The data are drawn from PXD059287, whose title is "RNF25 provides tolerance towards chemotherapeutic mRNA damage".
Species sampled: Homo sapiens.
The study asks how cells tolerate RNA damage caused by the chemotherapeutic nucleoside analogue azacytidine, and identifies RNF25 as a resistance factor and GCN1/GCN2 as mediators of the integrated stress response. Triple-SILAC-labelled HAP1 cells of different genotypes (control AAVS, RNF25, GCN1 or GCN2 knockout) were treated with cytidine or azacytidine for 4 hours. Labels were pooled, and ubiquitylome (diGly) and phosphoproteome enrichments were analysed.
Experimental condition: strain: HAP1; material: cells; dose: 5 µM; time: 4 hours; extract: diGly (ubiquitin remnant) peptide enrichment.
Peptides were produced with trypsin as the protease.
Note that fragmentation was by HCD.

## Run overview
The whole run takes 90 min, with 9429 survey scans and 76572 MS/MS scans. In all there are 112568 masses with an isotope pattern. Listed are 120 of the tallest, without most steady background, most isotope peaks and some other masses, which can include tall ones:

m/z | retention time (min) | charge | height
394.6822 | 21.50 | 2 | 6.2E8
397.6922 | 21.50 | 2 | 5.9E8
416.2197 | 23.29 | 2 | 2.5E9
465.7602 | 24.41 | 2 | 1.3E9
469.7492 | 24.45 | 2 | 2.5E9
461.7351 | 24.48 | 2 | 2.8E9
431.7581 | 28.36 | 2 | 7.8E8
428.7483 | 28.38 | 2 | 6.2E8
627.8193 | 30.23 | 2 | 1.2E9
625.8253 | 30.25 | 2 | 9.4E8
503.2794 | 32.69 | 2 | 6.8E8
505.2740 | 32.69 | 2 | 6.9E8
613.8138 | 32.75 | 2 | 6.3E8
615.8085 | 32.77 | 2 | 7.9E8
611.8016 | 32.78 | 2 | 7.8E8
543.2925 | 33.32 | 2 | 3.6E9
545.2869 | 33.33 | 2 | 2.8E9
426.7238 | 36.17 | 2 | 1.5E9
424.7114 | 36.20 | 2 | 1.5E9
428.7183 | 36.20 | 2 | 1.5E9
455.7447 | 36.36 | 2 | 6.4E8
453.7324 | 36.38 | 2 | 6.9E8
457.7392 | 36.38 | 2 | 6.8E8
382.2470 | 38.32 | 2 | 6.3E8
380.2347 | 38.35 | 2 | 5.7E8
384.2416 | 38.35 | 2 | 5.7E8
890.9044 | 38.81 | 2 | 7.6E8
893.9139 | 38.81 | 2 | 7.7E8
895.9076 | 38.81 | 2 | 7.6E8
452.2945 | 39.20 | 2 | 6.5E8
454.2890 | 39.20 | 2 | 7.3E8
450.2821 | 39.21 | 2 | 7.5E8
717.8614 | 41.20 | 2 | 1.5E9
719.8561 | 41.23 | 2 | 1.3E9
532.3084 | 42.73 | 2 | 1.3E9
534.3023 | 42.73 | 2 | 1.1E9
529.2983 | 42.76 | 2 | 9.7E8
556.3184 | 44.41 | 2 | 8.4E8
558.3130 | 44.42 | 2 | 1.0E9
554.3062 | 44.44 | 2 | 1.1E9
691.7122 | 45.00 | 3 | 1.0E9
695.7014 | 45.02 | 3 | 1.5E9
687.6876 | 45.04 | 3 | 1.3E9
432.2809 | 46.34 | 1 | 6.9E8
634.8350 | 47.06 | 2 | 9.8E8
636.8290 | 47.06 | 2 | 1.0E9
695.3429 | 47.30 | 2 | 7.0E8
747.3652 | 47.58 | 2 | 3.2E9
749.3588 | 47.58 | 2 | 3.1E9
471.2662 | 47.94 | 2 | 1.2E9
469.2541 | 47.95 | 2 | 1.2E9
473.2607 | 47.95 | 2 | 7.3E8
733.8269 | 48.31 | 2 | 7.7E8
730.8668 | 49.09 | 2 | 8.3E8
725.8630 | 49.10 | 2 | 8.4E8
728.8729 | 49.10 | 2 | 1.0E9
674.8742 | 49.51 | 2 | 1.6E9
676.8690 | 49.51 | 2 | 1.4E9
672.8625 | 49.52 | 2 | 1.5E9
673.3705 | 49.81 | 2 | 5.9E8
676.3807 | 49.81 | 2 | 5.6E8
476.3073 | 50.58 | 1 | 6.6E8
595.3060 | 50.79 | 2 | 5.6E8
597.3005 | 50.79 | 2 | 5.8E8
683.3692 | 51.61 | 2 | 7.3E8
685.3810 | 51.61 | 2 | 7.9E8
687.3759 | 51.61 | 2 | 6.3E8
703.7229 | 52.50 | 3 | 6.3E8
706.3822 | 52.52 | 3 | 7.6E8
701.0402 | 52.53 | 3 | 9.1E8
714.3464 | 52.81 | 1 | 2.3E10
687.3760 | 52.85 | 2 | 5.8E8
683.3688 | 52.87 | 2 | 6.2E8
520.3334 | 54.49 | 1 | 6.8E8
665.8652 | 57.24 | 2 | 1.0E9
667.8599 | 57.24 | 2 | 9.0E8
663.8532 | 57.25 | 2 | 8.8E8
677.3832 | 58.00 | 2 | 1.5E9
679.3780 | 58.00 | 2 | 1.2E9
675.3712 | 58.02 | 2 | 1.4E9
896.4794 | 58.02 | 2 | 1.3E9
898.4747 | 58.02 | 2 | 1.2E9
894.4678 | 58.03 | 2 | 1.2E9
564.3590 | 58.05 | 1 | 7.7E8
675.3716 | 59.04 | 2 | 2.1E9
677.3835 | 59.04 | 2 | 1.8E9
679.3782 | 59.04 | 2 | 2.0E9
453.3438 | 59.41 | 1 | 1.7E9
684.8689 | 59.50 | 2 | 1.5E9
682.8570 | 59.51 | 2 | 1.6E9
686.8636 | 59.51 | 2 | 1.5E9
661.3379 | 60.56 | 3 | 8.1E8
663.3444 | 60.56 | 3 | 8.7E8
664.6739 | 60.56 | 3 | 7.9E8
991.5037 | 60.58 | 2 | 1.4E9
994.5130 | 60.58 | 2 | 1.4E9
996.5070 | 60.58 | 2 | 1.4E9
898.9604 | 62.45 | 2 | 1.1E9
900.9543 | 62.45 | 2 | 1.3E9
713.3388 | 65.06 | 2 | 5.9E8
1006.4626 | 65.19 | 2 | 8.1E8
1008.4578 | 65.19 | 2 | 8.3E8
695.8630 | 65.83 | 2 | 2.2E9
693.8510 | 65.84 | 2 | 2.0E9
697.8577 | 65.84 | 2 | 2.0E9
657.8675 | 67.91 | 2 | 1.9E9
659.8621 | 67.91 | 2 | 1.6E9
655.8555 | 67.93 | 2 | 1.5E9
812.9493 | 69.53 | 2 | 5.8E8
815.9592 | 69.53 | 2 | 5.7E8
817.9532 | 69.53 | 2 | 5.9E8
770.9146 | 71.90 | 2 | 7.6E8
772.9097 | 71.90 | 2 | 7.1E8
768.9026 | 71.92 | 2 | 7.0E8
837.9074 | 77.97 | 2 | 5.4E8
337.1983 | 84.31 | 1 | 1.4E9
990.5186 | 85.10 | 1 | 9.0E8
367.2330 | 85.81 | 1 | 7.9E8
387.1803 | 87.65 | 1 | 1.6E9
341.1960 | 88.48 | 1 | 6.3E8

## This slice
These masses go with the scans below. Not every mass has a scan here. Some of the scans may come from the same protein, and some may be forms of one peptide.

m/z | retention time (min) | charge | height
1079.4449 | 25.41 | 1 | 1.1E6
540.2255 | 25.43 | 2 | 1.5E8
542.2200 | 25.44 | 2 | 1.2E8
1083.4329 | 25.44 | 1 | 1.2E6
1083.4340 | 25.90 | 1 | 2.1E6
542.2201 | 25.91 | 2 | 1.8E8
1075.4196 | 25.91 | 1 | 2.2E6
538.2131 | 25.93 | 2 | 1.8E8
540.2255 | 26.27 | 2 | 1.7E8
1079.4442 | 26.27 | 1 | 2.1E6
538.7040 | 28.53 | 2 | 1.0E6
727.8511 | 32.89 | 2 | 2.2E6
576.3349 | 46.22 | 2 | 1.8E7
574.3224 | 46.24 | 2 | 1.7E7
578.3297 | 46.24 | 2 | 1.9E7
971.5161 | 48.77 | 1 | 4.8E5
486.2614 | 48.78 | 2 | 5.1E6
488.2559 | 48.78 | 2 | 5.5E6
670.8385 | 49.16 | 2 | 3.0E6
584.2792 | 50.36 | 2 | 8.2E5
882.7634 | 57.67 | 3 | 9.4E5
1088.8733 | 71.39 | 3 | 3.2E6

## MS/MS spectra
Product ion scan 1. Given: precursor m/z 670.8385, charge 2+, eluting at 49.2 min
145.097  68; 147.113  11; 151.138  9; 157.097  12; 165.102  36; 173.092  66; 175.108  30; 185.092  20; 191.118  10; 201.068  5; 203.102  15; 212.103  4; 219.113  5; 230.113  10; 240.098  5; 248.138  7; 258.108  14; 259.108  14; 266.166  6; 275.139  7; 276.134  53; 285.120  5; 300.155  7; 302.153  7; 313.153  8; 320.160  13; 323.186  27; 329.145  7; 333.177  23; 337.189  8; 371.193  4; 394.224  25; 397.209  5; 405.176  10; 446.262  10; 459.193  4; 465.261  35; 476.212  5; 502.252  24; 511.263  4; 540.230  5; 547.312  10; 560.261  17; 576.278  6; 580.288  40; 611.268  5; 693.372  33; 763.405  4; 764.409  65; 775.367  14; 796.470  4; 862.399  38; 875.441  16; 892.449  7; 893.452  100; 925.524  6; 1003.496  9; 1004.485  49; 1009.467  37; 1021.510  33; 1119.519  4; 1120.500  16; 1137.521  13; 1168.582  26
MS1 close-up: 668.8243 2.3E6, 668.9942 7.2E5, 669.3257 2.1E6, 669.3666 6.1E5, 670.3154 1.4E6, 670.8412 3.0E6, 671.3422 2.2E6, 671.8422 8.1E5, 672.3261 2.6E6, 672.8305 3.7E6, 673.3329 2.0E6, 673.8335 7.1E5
Fragment ions:
* 151.138 = y1
* 266.166 = y2
* 323.186 = y3
* 394.224 = y4
* 465.261 = y5
* 580.288 = y6
* 693.372 = y7
* 764.409 = y8
* 893.452 = y9
* 1021.510 = y10
* 511.263 = y10^2
* 1168.582 = y11
* 173.092 = b2
* 320.160 = b3
* 875.441 = y9-H2O
* 1003.496 = y10-H2O
* 1004.485 = y10-NH3
* 502.252 = y10-H2O^2
* 576.278 = y11-NH3^2
* 302.153 = b3-H2O
* 145.097 = a2
* 191.118 = internal AF-CO
* 219.113 = internal AF
* 230.113 = internal QE-CO
* 240.098 = internal QE-H2O
* 248.138 = internal FQ-CO
* 258.108 = internal QE
* 276.134 = internal FQ
* 300.155 = internal ALD
* 329.145 = internal QEA
* 371.193 = internal ALDA
* 405.176 = internal FQE
* 476.212 = internal AFQE
Possible sequences:
* TAFQEALDAAGDK[Label:2H(4)] (confidence 0.99)

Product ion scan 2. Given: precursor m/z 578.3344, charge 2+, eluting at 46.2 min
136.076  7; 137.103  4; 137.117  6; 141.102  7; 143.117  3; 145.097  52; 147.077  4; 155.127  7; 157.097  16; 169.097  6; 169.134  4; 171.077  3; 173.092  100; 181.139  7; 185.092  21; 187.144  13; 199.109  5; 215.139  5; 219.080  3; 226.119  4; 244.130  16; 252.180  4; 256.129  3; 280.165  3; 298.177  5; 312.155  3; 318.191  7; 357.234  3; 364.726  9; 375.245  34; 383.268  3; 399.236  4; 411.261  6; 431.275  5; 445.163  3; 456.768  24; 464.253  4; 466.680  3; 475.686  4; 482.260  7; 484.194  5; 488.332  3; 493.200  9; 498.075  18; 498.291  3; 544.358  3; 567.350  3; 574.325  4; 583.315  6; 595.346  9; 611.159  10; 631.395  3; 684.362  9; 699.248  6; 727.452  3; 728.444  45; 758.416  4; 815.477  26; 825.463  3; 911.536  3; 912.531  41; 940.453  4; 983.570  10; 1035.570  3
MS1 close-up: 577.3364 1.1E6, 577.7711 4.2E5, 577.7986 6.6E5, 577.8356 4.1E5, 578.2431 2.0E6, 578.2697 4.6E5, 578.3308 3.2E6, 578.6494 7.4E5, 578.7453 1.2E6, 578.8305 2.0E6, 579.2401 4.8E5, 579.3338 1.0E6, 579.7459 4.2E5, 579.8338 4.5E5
Fragment ions:
* 155.127 = y1
* 318.191 = y2
* 431.275 = y3
* 544.358 = y4
* 631.395 = y5
* 728.444 = y6
* 364.726 = y6^2
* 815.477 = y7
* 912.531 = y8
* 456.768 = y8^2
* 983.570 = y9
* 173.092 = b2
* 244.130 = b3
* 137.117 = y1-H2O
* 399.236 = y7-H2O^2
* 226.119 = b3-H2O
* 145.097 = a2
* 141.102 = internal AP-CO
* 157.097 = internal PS-CO
* 169.097 = internal AP
* 185.092 = internal PS
* 256.129 = internal APS
* 280.165 = internal PSL-H2O
* 298.177 = internal PSL
* 411.261 = internal PSLL
* 482.260 = internal PSPSL
* 574.325 = internal PSLLY
* 595.346 = internal PSPSLL
* 136.076 = immonium Y
Possible sequences:
* TAAPSPSLLYK[Label:13C(6)15N(2)] (confidence 0.90)

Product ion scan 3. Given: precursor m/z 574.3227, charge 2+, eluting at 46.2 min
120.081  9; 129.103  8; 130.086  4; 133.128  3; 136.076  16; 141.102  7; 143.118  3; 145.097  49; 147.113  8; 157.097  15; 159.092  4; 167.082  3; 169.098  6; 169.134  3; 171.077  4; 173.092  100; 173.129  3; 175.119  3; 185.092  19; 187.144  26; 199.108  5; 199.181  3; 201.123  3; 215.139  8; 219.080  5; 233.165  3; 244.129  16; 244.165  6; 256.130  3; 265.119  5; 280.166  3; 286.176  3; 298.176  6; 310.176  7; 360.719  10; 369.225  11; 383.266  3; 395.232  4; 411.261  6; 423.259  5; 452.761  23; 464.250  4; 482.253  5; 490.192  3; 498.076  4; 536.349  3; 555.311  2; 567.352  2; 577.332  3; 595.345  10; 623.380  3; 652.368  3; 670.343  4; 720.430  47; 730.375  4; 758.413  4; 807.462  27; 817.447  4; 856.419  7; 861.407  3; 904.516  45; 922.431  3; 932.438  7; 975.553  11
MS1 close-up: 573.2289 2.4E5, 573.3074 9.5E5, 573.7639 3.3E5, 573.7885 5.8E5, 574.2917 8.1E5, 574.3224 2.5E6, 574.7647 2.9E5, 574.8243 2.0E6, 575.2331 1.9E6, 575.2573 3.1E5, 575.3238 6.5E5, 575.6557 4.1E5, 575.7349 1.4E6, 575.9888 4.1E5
Relative to scan 2, the neutral mass is about 8.02 Da lighter. The peaks in common include that scan's b2 and b3. Shifted by that mass, divided by the ion's charge: that scan's y2 to 310.176, y3 to 423.259, y5 to 623.380, y6 to 720.430, y6^2 to 360.719.
Fragment ions:
* 147.113 = y1
* 310.176 = y2
* 423.259 = y3
* 536.349 = y4
* 623.380 = y5
* 720.430 = y6
* 360.719 = y6^2
* 807.462 = y7
* 904.516 = y8
* 452.761 = y8^2
* 975.553 = y9
* 173.092 = b2
* 244.129 = b3
* 129.103 = y1-H2O
* 130.086 = y1-NH3
* 395.232 = y7-H2O^2
* 145.097 = a2
* 141.102 = internal AP-CO
* 157.097 = internal PS-CO
* 167.082 = internal PS-H2O
* 169.098 = internal AP
* 173.129 = internal SL-CO
* 185.092 = internal PS
* 201.123 = internal SL
* 256.130 = internal APS
* 280.166 = internal PSL-H2O
* 298.176 = internal PSL
* 411.261 = internal PSLL
* 595.345 = internal PSPSLL
* 136.076 = immonium Y
Possible sequences:
* TAAPSPSLLYK (confidence 0.99)

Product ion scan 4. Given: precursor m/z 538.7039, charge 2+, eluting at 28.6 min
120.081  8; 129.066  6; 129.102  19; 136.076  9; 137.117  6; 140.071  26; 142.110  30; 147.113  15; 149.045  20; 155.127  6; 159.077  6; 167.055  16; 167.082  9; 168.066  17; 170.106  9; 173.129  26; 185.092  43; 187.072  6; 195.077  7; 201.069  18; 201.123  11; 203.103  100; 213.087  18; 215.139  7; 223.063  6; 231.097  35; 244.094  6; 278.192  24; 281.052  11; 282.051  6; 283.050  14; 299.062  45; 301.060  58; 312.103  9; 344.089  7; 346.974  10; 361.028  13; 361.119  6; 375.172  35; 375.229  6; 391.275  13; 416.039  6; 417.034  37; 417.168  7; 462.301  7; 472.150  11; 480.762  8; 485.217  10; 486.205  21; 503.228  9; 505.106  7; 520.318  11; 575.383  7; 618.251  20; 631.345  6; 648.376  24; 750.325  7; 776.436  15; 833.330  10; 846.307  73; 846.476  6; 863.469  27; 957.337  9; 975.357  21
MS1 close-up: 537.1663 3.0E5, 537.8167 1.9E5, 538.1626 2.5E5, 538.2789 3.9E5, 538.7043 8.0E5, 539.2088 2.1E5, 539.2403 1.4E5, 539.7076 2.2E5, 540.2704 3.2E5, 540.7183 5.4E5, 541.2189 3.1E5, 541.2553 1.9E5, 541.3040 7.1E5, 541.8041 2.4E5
Fragment ions:
* 147.113 = y1
* 375.172 = y2
* 503.228 = y3
* 618.251 = y4
* 846.307 = y5
* 975.357 = y6
* 231.097 = b2
* 129.102 = y1-H2O
* 485.217 = y3-H2O
* 486.205 = y3-NH3
* 957.337 = y6-H2O
* 213.087 = b2-H2O
* 203.103 = a2
* 472.150 = internal C[+125.0477]N[+0.9840]Q
Possible sequences:
* TEC[+125.0477]N[+0.9840]QC[+125.0477]K (confidence 0.90)

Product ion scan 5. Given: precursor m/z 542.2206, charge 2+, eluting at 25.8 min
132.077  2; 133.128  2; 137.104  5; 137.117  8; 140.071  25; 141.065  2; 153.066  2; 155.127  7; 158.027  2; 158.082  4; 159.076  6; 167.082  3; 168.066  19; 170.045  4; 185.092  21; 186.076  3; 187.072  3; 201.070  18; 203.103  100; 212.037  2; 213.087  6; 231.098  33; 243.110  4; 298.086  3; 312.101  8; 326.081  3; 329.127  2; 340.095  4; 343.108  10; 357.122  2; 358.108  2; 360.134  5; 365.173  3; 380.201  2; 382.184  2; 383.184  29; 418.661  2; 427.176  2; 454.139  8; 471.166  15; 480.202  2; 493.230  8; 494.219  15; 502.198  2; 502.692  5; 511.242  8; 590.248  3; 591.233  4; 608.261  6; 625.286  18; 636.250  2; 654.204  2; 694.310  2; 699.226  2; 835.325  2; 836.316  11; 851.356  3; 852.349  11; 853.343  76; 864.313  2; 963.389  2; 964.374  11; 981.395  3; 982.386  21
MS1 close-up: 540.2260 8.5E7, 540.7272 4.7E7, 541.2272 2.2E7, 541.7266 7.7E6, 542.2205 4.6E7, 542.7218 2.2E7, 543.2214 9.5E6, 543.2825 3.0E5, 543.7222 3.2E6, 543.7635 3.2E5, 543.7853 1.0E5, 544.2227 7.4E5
Against scan 4, this peptide measures about 7.03 Da heavier. The peaks in common include scan 4's b2. Shifted by that mass: scan 4's y4 to 625.286, y5 to 853.343, y6 to 982.386.
Fragment ions:
* 155.127 = y1
* 383.184 = y2
* 511.242 = y3
* 625.286 = y4
* 853.343 = y5
* 427.176 = y5^2
* 982.386 = y6
* 231.098 = b2
* 137.117 = y1-H2O
* 365.173 = y2-H2O
* 493.230 = y3-H2O
* 494.219 = y3-NH3
* 608.261 = y4-NH3
* 836.316 = y5-NH3
* 418.661 = y5-NH3^2
* 964.374 = y6-H2O
* 213.087 = b2-H2O
* 203.103 = a2
* 243.110 = internal NQ
* 329.127 = internal QC[+125.0477]-CO
* 340.095 = internal EC[+125.0477]-H2O
* 343.108 = internal C[+125.0477]N
* 357.122 = internal QC[+125.0477]
* 358.108 = internal EC[+125.0477]
* 471.166 = internal C[+125.0477]NQ
* 699.226 = internal C[+125.0477]NQC[+125.0477]
Possible sequences:
* TEC[+125.0477]NQC[+125.0477]K[+8.0142] (confidence 0.90)

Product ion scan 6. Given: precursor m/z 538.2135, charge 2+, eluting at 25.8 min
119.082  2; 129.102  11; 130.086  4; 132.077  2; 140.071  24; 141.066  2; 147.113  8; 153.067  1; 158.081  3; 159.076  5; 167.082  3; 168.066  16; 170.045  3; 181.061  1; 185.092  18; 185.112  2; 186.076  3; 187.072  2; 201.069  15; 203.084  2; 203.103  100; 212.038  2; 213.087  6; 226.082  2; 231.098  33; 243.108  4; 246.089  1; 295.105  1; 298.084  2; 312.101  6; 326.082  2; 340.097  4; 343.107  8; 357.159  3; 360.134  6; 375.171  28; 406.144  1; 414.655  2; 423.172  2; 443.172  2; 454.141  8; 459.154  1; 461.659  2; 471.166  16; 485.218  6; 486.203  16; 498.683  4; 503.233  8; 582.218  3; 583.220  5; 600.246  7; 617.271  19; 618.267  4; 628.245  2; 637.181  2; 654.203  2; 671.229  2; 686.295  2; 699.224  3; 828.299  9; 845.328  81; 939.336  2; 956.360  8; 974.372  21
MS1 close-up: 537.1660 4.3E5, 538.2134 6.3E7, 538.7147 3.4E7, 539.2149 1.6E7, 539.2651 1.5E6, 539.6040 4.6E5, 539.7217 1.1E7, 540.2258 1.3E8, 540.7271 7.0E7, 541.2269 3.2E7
Against scan 4, the neutral mass is about 0.98 Da lighter. Shared peaks include scan 4's b2, y1, y2 and y3. Moved by the same mass: scan 4's y4 to 617.271, y5 to 845.328, y6 to 974.372.
Fragment ions:
* 147.113 = y1
* 375.171 = y2
* 503.233 = y3
* 617.271 = y4
* 845.328 = y5
* 423.172 = y5^2
* 974.372 = y6
* 231.098 = b2
* 459.154 = b3
* 129.102 = y1-H2O
* 130.086 = y1-NH3
* 357.159 = y2-H2O
* 485.218 = y3-H2O
* 486.203 = y3-NH3
* 600.246 = y4-NH3
* 828.299 = y5-NH3
* 414.655 = y5-NH3^2
* 956.360 = y6-H2O
* 213.087 = b2-H2O
* 203.103 = a2
* 243.108 = internal NQ
* 343.107 = internal C[+125.0477]N
* 471.166 = internal C[+125.0477]NQ
* 699.224 = internal C[+125.0477]NQC[+125.0477]
Possible sequences:
* TEC[+125.0477]NQC[+125.0477]K (confidence 0.90)

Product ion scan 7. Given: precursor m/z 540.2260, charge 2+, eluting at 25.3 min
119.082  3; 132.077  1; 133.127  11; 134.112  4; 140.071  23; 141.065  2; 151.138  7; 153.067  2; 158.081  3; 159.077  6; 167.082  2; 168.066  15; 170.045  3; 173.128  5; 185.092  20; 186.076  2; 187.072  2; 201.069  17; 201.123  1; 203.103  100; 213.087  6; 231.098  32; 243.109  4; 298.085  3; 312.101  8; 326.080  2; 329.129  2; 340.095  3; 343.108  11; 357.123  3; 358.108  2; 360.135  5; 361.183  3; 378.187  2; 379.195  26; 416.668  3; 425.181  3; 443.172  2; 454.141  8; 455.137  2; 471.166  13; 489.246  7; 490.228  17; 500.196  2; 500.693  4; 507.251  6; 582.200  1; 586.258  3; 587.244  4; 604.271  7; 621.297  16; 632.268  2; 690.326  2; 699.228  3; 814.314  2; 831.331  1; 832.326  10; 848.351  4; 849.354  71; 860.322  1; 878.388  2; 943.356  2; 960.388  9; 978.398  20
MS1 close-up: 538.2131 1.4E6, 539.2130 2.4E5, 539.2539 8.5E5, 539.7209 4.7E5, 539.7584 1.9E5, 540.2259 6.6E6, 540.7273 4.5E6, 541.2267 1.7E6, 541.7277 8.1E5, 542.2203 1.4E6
Against scan 6, this peptide measures about 4.03 Da heavier. Recurring here: scan 6's b2. Moved by the same mass: scan 6's y1 to 151.138, y2 to 379.195, y3 to 507.251, y4 to 621.297, y5 to 849.354.
Fragment ions:
* 151.138 = y1
* 379.195 = y2
* 507.251 = y3
* 621.297 = y4
* 849.354 = y5
* 425.181 = y5^2
* 978.398 = y6
* 231.098 = b2
* 133.127 = y1-H2O
* 134.112 = y1-NH3
* 361.183 = y2-H2O
* 489.246 = y3-H2O
* 490.228 = y3-NH3
* 604.271 = y4-NH3
* 832.326 = y5-NH3
* 416.668 = y5-NH3^2
* 960.388 = y6-H2O
* 213.087 = b2-H2O
* 203.103 = a2
* 243.109 = internal NQ
* 329.129 = internal QC[+125.0477]-CO
* 340.095 = internal EC[+125.0477]-H2O
* 343.108 = internal C[+125.0477]N
* 357.123 = internal QC[+125.0477]
* 358.108 = internal EC[+125.0477]
* 471.166 = internal C[+125.0477]NQ
* 699.228 = internal C[+125.0477]NQC[+125.0477]
Possible sequences:
* TEC[+125.0477]NQC[+125.0477]K[+4.0251] (confidence 0.90)

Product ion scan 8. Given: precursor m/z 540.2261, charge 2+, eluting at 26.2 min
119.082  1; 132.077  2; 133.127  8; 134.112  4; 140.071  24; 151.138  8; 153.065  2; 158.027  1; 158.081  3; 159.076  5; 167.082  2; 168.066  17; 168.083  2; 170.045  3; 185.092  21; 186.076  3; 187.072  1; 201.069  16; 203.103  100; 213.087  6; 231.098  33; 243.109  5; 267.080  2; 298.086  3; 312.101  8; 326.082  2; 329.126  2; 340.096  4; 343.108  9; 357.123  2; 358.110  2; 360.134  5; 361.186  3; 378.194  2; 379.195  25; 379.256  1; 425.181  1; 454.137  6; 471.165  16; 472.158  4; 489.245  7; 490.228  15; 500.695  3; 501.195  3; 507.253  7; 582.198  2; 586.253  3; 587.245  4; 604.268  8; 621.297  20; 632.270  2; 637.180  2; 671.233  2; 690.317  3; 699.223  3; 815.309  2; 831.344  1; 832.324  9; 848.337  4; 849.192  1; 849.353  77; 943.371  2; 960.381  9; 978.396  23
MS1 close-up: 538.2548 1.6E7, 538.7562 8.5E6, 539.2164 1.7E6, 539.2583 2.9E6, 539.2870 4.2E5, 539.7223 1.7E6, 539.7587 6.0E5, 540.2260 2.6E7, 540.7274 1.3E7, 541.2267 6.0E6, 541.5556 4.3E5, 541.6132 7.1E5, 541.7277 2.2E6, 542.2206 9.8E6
The same precursor as scan 7. Shared peaks include that scan's b2, y1, y2, y3, y4, y5, y5^2 and y6.
Fragment ions:
* 151.138 = y1
* 379.195 = y2
* 507.253 = y3
* 621.297 = y4
* 849.353 = y5
* 425.181 = y5^2
* 978.396 = y6
* 231.098 = b2
* 133.127 = y1-H2O
* 134.112 = y1-NH3
* 361.186 = y2-H2O
* 489.245 = y3-H2O
* 490.228 = y3-NH3
* 604.268 = y4-NH3
* 832.324 = y5-NH3
* 960.381 = y6-H2O
* 213.087 = b2-H2O
* 203.103 = a2
* 243.109 = internal NQ
* 329.126 = internal QC[+125.0477]-CO
* 340.096 = internal EC[+125.0477]-H2O
* 343.108 = internal C[+125.0477]N
* 357.123 = internal QC[+125.0477]
* 358.110 = internal EC[+125.0477]
* 471.165 = internal C[+125.0477]NQ
* 699.223 = internal C[+125.0477]NQC[+125.0477]
Possible sequences:
* TEC[+125.0477]NQC[+125.0477]K[+4.0251] (confidence 0.90)

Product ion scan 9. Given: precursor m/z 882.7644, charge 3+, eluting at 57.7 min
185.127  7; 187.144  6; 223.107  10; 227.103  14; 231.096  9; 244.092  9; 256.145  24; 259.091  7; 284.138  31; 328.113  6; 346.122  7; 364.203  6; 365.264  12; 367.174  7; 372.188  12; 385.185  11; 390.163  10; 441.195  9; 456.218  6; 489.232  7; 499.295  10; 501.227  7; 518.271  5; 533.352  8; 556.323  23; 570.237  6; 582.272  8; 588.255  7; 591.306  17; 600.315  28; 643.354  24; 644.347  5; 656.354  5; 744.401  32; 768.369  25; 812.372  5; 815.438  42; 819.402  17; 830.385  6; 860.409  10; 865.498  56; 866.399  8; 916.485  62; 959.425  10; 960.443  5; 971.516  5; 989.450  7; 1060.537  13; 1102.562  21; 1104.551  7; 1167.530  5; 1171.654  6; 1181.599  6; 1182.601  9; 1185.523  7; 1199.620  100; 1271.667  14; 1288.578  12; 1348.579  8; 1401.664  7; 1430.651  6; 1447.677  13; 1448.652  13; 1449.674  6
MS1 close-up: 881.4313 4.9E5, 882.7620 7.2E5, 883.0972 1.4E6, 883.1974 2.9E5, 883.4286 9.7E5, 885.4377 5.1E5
Fragment ions:
* 499.295 = y5
* 556.323 = y6
* 643.354 = y7
* 744.401 = y8
* 815.438 = y9
* 916.485 = y10
* 1102.562 = y11
* 1199.620 = y12
* 600.315 = y12^2
* 259.091 = b2
* 346.122 = b3
* 588.255 = b5
* 830.385 = b6
* 959.425 = b7
* 1185.523 = b9
* 1348.579 = b10
* 1447.677 = b11
* 1181.599 = y12-H2O
* 1182.601 = y12-NH3
* 591.306 = y12-H2O^2
* 328.113 = b3-H2O
* 441.195 = b4-H2O
* 570.237 = b5-H2O
* 812.372 = b6-H2O
* 1167.530 = b9-H2O
* 1430.651 = b11-NH3
* 231.096 = a2
* 227.103 = internal EP
* 256.145 = internal PW-CO
* 284.138 = internal PW
* 367.174 = internal PWT-H2O
* 372.188 = internal EK[GG]
* 385.185 = internal PWT
* 390.163 = internal PEY
* 489.232 = internal PEYV
* 501.227 = internal EK[GG]E
Possible sequences:
* EESLEK[GG]EPEYVPWTATSGPGGIR (confidence 0.99)

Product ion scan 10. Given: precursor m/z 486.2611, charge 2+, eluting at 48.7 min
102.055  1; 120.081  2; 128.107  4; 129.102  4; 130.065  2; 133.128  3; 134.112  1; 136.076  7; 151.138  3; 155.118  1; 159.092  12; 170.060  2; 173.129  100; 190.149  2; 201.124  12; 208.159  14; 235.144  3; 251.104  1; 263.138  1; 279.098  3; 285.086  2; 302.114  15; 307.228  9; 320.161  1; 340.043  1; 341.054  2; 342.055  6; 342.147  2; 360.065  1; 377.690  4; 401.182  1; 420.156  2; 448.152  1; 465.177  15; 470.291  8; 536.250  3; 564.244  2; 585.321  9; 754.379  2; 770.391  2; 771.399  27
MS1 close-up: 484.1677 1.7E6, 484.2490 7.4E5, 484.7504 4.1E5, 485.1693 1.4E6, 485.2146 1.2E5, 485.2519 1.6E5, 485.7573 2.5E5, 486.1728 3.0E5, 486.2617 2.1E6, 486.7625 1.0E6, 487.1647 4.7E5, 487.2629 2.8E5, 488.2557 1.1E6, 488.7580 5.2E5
Fragment ions:
* 151.138 = y1
* 208.159 = y2
* 307.228 = y3
* 470.291 = y4
* 585.321 = y5
* 771.399 = y6
* 201.124 = b2
* 133.128 = y1-H2O
* 134.112 = y1-NH3
* 190.149 = y2-H2O
* 754.379 = y6-NH3
* 377.690 = y6-NH3^2
* 173.129 = a2
* 235.144 = internal YV-CO
* 251.104 = internal DY-CO
* 263.138 = internal YV
* 279.098 = internal DY
* 302.114 = internal WD
* 320.161 = internal YVG
* 401.182 = internal VWD
* 465.177 = internal WDY
* 564.244 = internal VWDY
* 136.076 = immonium Y
* 159.092 = immonium W
Possible sequences:
* TVWDYVGK[Label:2H(4)] (confidence 0.99)

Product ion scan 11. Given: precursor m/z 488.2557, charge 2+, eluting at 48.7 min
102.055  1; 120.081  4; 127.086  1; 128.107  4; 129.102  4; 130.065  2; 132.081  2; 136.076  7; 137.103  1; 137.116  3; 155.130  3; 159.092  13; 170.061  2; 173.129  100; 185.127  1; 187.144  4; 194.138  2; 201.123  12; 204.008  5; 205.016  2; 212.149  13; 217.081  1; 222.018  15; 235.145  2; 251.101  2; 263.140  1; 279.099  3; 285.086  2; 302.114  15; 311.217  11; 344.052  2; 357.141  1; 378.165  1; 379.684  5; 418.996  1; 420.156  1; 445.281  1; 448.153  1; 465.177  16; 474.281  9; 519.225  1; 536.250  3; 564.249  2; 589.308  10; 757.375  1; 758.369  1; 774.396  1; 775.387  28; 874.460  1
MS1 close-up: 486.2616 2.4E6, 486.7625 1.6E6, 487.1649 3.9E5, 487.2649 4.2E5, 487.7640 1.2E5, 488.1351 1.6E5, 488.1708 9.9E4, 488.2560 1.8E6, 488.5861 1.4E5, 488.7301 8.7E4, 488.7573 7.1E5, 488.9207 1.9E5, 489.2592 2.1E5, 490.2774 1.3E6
Compared with scan 10, this peptide measures about 3.99 Da heavier. Recurring here: scan 10's b2. Shifted by that mass: scan 10's y1 to 155.130, y2 to 212.149, y3 to 311.217, y4 to 474.281, y5 to 589.308.
Fragment ions:
* 155.130 = y1
* 212.149 = y2
* 311.217 = y3
* 474.281 = y4
* 589.308 = y5
* 775.387 = y6
* 874.460 = y7
* 201.123 = b2
* 137.116 = y1-H2O
* 194.138 = y2-H2O
* 757.375 = y6-H2O
* 379.684 = y6-NH3^2
* 173.129 = a2
* 235.145 = internal YV-CO
* 251.101 = internal DY-CO
* 263.140 = internal YV
* 279.099 = internal DY
* 302.114 = internal WD
* 378.165 = internal DYV
* 465.177 = internal WDY
* 564.249 = internal VWDY
* 136.076 = immonium Y
* 159.092 = immonium W
Possible sequences:
* TVWDYVGK[Label:13C(6)15N(2)] (confidence 0.99)

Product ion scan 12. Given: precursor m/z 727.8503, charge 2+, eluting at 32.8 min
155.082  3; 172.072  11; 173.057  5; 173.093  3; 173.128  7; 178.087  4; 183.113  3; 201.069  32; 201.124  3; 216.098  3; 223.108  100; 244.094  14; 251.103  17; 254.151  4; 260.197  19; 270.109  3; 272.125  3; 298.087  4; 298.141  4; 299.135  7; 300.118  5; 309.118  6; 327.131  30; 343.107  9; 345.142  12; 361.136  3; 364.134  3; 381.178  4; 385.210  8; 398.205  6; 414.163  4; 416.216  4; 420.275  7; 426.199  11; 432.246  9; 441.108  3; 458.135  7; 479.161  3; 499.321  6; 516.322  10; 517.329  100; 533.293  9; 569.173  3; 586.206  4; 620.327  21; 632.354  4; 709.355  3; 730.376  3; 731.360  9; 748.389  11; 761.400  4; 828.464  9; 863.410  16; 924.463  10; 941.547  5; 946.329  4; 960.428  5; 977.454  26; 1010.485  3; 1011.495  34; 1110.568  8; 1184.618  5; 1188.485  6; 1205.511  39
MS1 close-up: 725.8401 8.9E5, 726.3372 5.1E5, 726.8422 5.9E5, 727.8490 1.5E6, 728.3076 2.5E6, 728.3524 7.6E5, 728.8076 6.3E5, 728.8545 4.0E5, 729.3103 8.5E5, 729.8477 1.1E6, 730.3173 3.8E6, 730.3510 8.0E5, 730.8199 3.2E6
Fragment ions:
* 420.275 = y4
* 517.329 = y5
* 632.354 = y6
* 761.400 = y7
* 924.463 = y8
* 1011.495 = y9
* 1110.568 = y10
* 173.057 = b2
* 244.094 = b3
* 345.142 = b4
* 499.321 = y5-H2O
* 327.131 = b4-H2O
* 426.199 = b5-H2O
* 216.098 = a3
Possible sequences:
* GDATVSYEDPPTAK[Label:2H(4)] (confidence 0.99)

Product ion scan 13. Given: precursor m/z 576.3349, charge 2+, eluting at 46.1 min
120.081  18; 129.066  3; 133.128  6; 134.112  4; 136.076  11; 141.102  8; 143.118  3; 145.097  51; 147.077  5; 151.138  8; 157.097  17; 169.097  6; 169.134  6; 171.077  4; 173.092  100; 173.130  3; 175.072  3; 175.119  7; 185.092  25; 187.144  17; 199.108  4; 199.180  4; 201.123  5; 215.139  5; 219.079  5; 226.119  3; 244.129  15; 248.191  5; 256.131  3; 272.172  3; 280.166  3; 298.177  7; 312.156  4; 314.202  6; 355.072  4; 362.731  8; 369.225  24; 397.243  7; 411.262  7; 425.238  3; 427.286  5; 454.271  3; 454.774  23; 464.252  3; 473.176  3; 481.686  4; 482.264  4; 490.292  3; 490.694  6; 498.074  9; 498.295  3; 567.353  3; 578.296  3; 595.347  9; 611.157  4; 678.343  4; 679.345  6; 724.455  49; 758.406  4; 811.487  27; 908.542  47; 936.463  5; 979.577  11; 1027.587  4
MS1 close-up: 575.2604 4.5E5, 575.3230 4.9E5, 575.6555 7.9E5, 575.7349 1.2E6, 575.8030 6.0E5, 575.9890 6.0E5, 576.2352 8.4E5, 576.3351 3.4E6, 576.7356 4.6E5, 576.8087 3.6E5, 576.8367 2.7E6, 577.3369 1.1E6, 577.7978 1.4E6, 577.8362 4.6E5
Compared with scan 3, this peptide measures about 4.02 Da heavier. Recurring here: scan 3's b2 and b3. Moved by the same mass, divided by the ion's charge: that scan's y1 to 151.138, y2 to 314.202, y3 to 427.286, y6 to 724.455, y6^2 to 362.731.
Fragment ions:
* 151.138 = y1
* 314.202 = y2
* 427.286 = y3
* 724.455 = y6
* 362.731 = y6^2
* 811.487 = y7
* 908.542 = y8
* 454.774 = y8^2
* 979.577 = y9
* 490.292 = y9^2
* 173.092 = b2
* 244.129 = b3
* 133.128 = y1-H2O
* 134.112 = y1-NH3
* 397.243 = y7-H2O^2
* 226.119 = b3-H2O
* 145.097 = a2
* 141.102 = internal AP-CO
* 157.097 = internal PS-CO
* 169.097 = internal AP
* 173.130 = internal SL-CO
* 185.092 = internal PS
* 201.123 = internal SL
* 256.131 = internal APS
* 280.166 = internal PSL-H2O
* 298.177 = internal PSL
* 411.262 = internal PSLL
* 482.264 = internal PSPSL
* 595.347 = internal PSPSLL
* 136.076 = immonium Y
Possible sequences:
* TAAPSPSLLYK[Label:2H(4)] (confidence 0.99)

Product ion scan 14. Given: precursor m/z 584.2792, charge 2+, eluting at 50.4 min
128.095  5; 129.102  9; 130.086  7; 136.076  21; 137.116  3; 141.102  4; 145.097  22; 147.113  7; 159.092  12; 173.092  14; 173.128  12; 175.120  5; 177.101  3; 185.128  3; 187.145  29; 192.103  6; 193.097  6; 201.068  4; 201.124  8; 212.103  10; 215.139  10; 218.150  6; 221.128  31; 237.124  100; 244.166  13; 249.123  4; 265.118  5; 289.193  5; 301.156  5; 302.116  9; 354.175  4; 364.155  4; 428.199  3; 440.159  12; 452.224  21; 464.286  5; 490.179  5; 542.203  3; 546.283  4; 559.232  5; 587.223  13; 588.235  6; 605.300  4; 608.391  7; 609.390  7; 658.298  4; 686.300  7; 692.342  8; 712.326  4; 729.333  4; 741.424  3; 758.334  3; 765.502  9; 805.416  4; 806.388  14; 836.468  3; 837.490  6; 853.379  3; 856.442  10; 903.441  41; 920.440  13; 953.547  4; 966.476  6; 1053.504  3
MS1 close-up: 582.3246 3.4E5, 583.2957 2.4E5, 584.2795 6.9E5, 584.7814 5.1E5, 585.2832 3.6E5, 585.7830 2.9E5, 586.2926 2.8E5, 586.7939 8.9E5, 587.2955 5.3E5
Fragment ions:
* 147.113 = y1
* 218.150 = y2
* 464.286 = y4
* 692.342 = y5
* 806.388 = y6
* 903.441 = y7
* 452.224 = y7^2
* 265.118 = b2
* 129.102 = y1-H2O
* 130.086 = y1-NH3
* 201.124 = y2-NH3
* 237.124 = a2
* 440.159 = internal PNC[+125.0477]
* 490.179 = internal NC[+125.0477]F
* 686.300 = internal PNC[+125.0477]FV
* 136.076 = immonium Y
Possible sequences:
* TYPNC[+125.0477]FVAK (confidence 0.90)

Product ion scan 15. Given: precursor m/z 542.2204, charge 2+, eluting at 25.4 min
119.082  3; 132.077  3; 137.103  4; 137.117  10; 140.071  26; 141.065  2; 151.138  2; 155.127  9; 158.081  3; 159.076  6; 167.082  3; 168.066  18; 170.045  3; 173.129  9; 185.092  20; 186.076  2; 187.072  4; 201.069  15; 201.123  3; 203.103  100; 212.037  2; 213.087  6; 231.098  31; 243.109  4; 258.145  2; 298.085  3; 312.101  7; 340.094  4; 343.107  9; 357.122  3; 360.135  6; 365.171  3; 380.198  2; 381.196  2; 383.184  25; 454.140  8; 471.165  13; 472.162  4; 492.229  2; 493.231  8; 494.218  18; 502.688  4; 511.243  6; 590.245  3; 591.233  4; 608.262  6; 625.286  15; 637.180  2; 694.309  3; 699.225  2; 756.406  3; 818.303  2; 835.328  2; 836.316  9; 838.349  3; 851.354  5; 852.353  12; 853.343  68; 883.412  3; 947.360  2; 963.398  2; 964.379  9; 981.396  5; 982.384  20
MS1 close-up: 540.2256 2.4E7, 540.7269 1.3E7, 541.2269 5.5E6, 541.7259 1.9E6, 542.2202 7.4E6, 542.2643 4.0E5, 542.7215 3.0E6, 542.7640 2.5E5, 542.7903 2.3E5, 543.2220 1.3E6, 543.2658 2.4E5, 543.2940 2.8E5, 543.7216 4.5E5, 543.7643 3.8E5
Same precursor as scan 5 and at about the same time. The peaks in common include scan 5's b2, y1, y2, y3, y4, y5 and y6.
Fragment ions:
* 155.127 = y1
* 383.184 = y2
* 511.243 = y3
* 625.286 = y4
* 853.343 = y5
* 982.384 = y6
* 231.098 = b2
* 137.117 = y1-H2O
* 365.171 = y2-H2O
* 493.231 = y3-H2O
* 494.218 = y3-NH3
* 608.262 = y4-NH3
* 836.316 = y5-NH3
* 964.379 = y6-H2O
* 213.087 = b2-H2O
* 203.103 = a2
* 243.109 = internal NQ
* 343.107 = internal C[+125.0477]N
* 357.122 = internal QC[+125.0477]
* 471.165 = internal C[+125.0477]NQ
* 699.225 = internal C[+125.0477]NQC[+125.0477]
Possible sequences:
* TEC[+125.0477]NQC[+125.0477]K[+8.0142] (confidence 0.90)

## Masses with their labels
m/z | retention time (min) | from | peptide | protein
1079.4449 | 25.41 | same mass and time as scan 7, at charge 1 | TEC[+125.0477]NQC[+125.0477]K[+4.0251] | EWSR1
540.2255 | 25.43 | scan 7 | TEC[+125.0477]NQC[+125.0477]K[+4.0251] | EWSR1
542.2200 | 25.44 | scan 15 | TEC[+125.0477]NQC[+125.0477]K[+8.0142] | EWSR1
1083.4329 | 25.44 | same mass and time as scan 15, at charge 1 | TEC[+125.0477]NQC[+125.0477]K[+8.0142] | EWSR1
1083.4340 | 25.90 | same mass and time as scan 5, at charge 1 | TEC[+125.0477]NQC[+125.0477]K[+8.0142] | EWSR1
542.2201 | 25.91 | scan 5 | TEC[+125.0477]NQC[+125.0477]K[+8.0142] | EWSR1
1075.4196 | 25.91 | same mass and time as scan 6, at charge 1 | TEC[+125.0477]NQC[+125.0477]K | EWSR1
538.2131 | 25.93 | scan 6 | TEC[+125.0477]NQC[+125.0477]K | EWSR1
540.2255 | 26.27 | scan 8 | TEC[+125.0477]NQC[+125.0477]K[+4.0251] | EWSR1
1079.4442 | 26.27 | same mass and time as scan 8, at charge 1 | TEC[+125.0477]NQC[+125.0477]K[+4.0251] | EWSR1
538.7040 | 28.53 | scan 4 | TEC[+125.0477]N[+0.9840]QC[+125.0477]K | EWSR1
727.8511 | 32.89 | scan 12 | GDATVSYEDPPTAK[Label:2H(4)] | EWSR1
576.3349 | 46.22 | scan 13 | TAAPSPSLLYK[Label:2H(4)] | DIDO1
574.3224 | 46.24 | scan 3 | TAAPSPSLLYK | DIDO1
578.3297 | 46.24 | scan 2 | TAAPSPSLLYK[Label:13C(6)15N(2)] | DIDO1
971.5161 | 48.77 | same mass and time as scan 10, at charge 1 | TVWDYVGK[Label:2H(4)] | DIDO1
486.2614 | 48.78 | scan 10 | TVWDYVGK[Label:2H(4)] | DIDO1
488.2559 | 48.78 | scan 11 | TVWDYVGK[Label:13C(6)15N(2)] | DIDO1
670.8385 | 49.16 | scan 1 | TAFQEALDAAGDK[Label:2H(4)] | TXN
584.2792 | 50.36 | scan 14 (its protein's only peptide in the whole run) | TYPNC[+125.0477]FVAK | DEPTOR (rests on one peptide)
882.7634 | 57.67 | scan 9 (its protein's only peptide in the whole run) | EESLEK[GG]EPEYVPWTATSGPGGIR | NUP133 (rests on one peptide)
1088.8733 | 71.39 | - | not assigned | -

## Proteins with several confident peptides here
- Scans 2, 3, 10, 11 and 13: 2 peptides of Death-inducer obliterator 1 (DIDO1, Q9BTC0). These scans cover residues 519-529 and 1101-1108 of its 2240 residues.
- Scans 4, 5, 6, 7, 8, 12 and 15: 2 peptides of RNA-binding protein EWS (EWSR1, Q01844). These scans cover residues 411-424 and 538-544 of its 656 residues.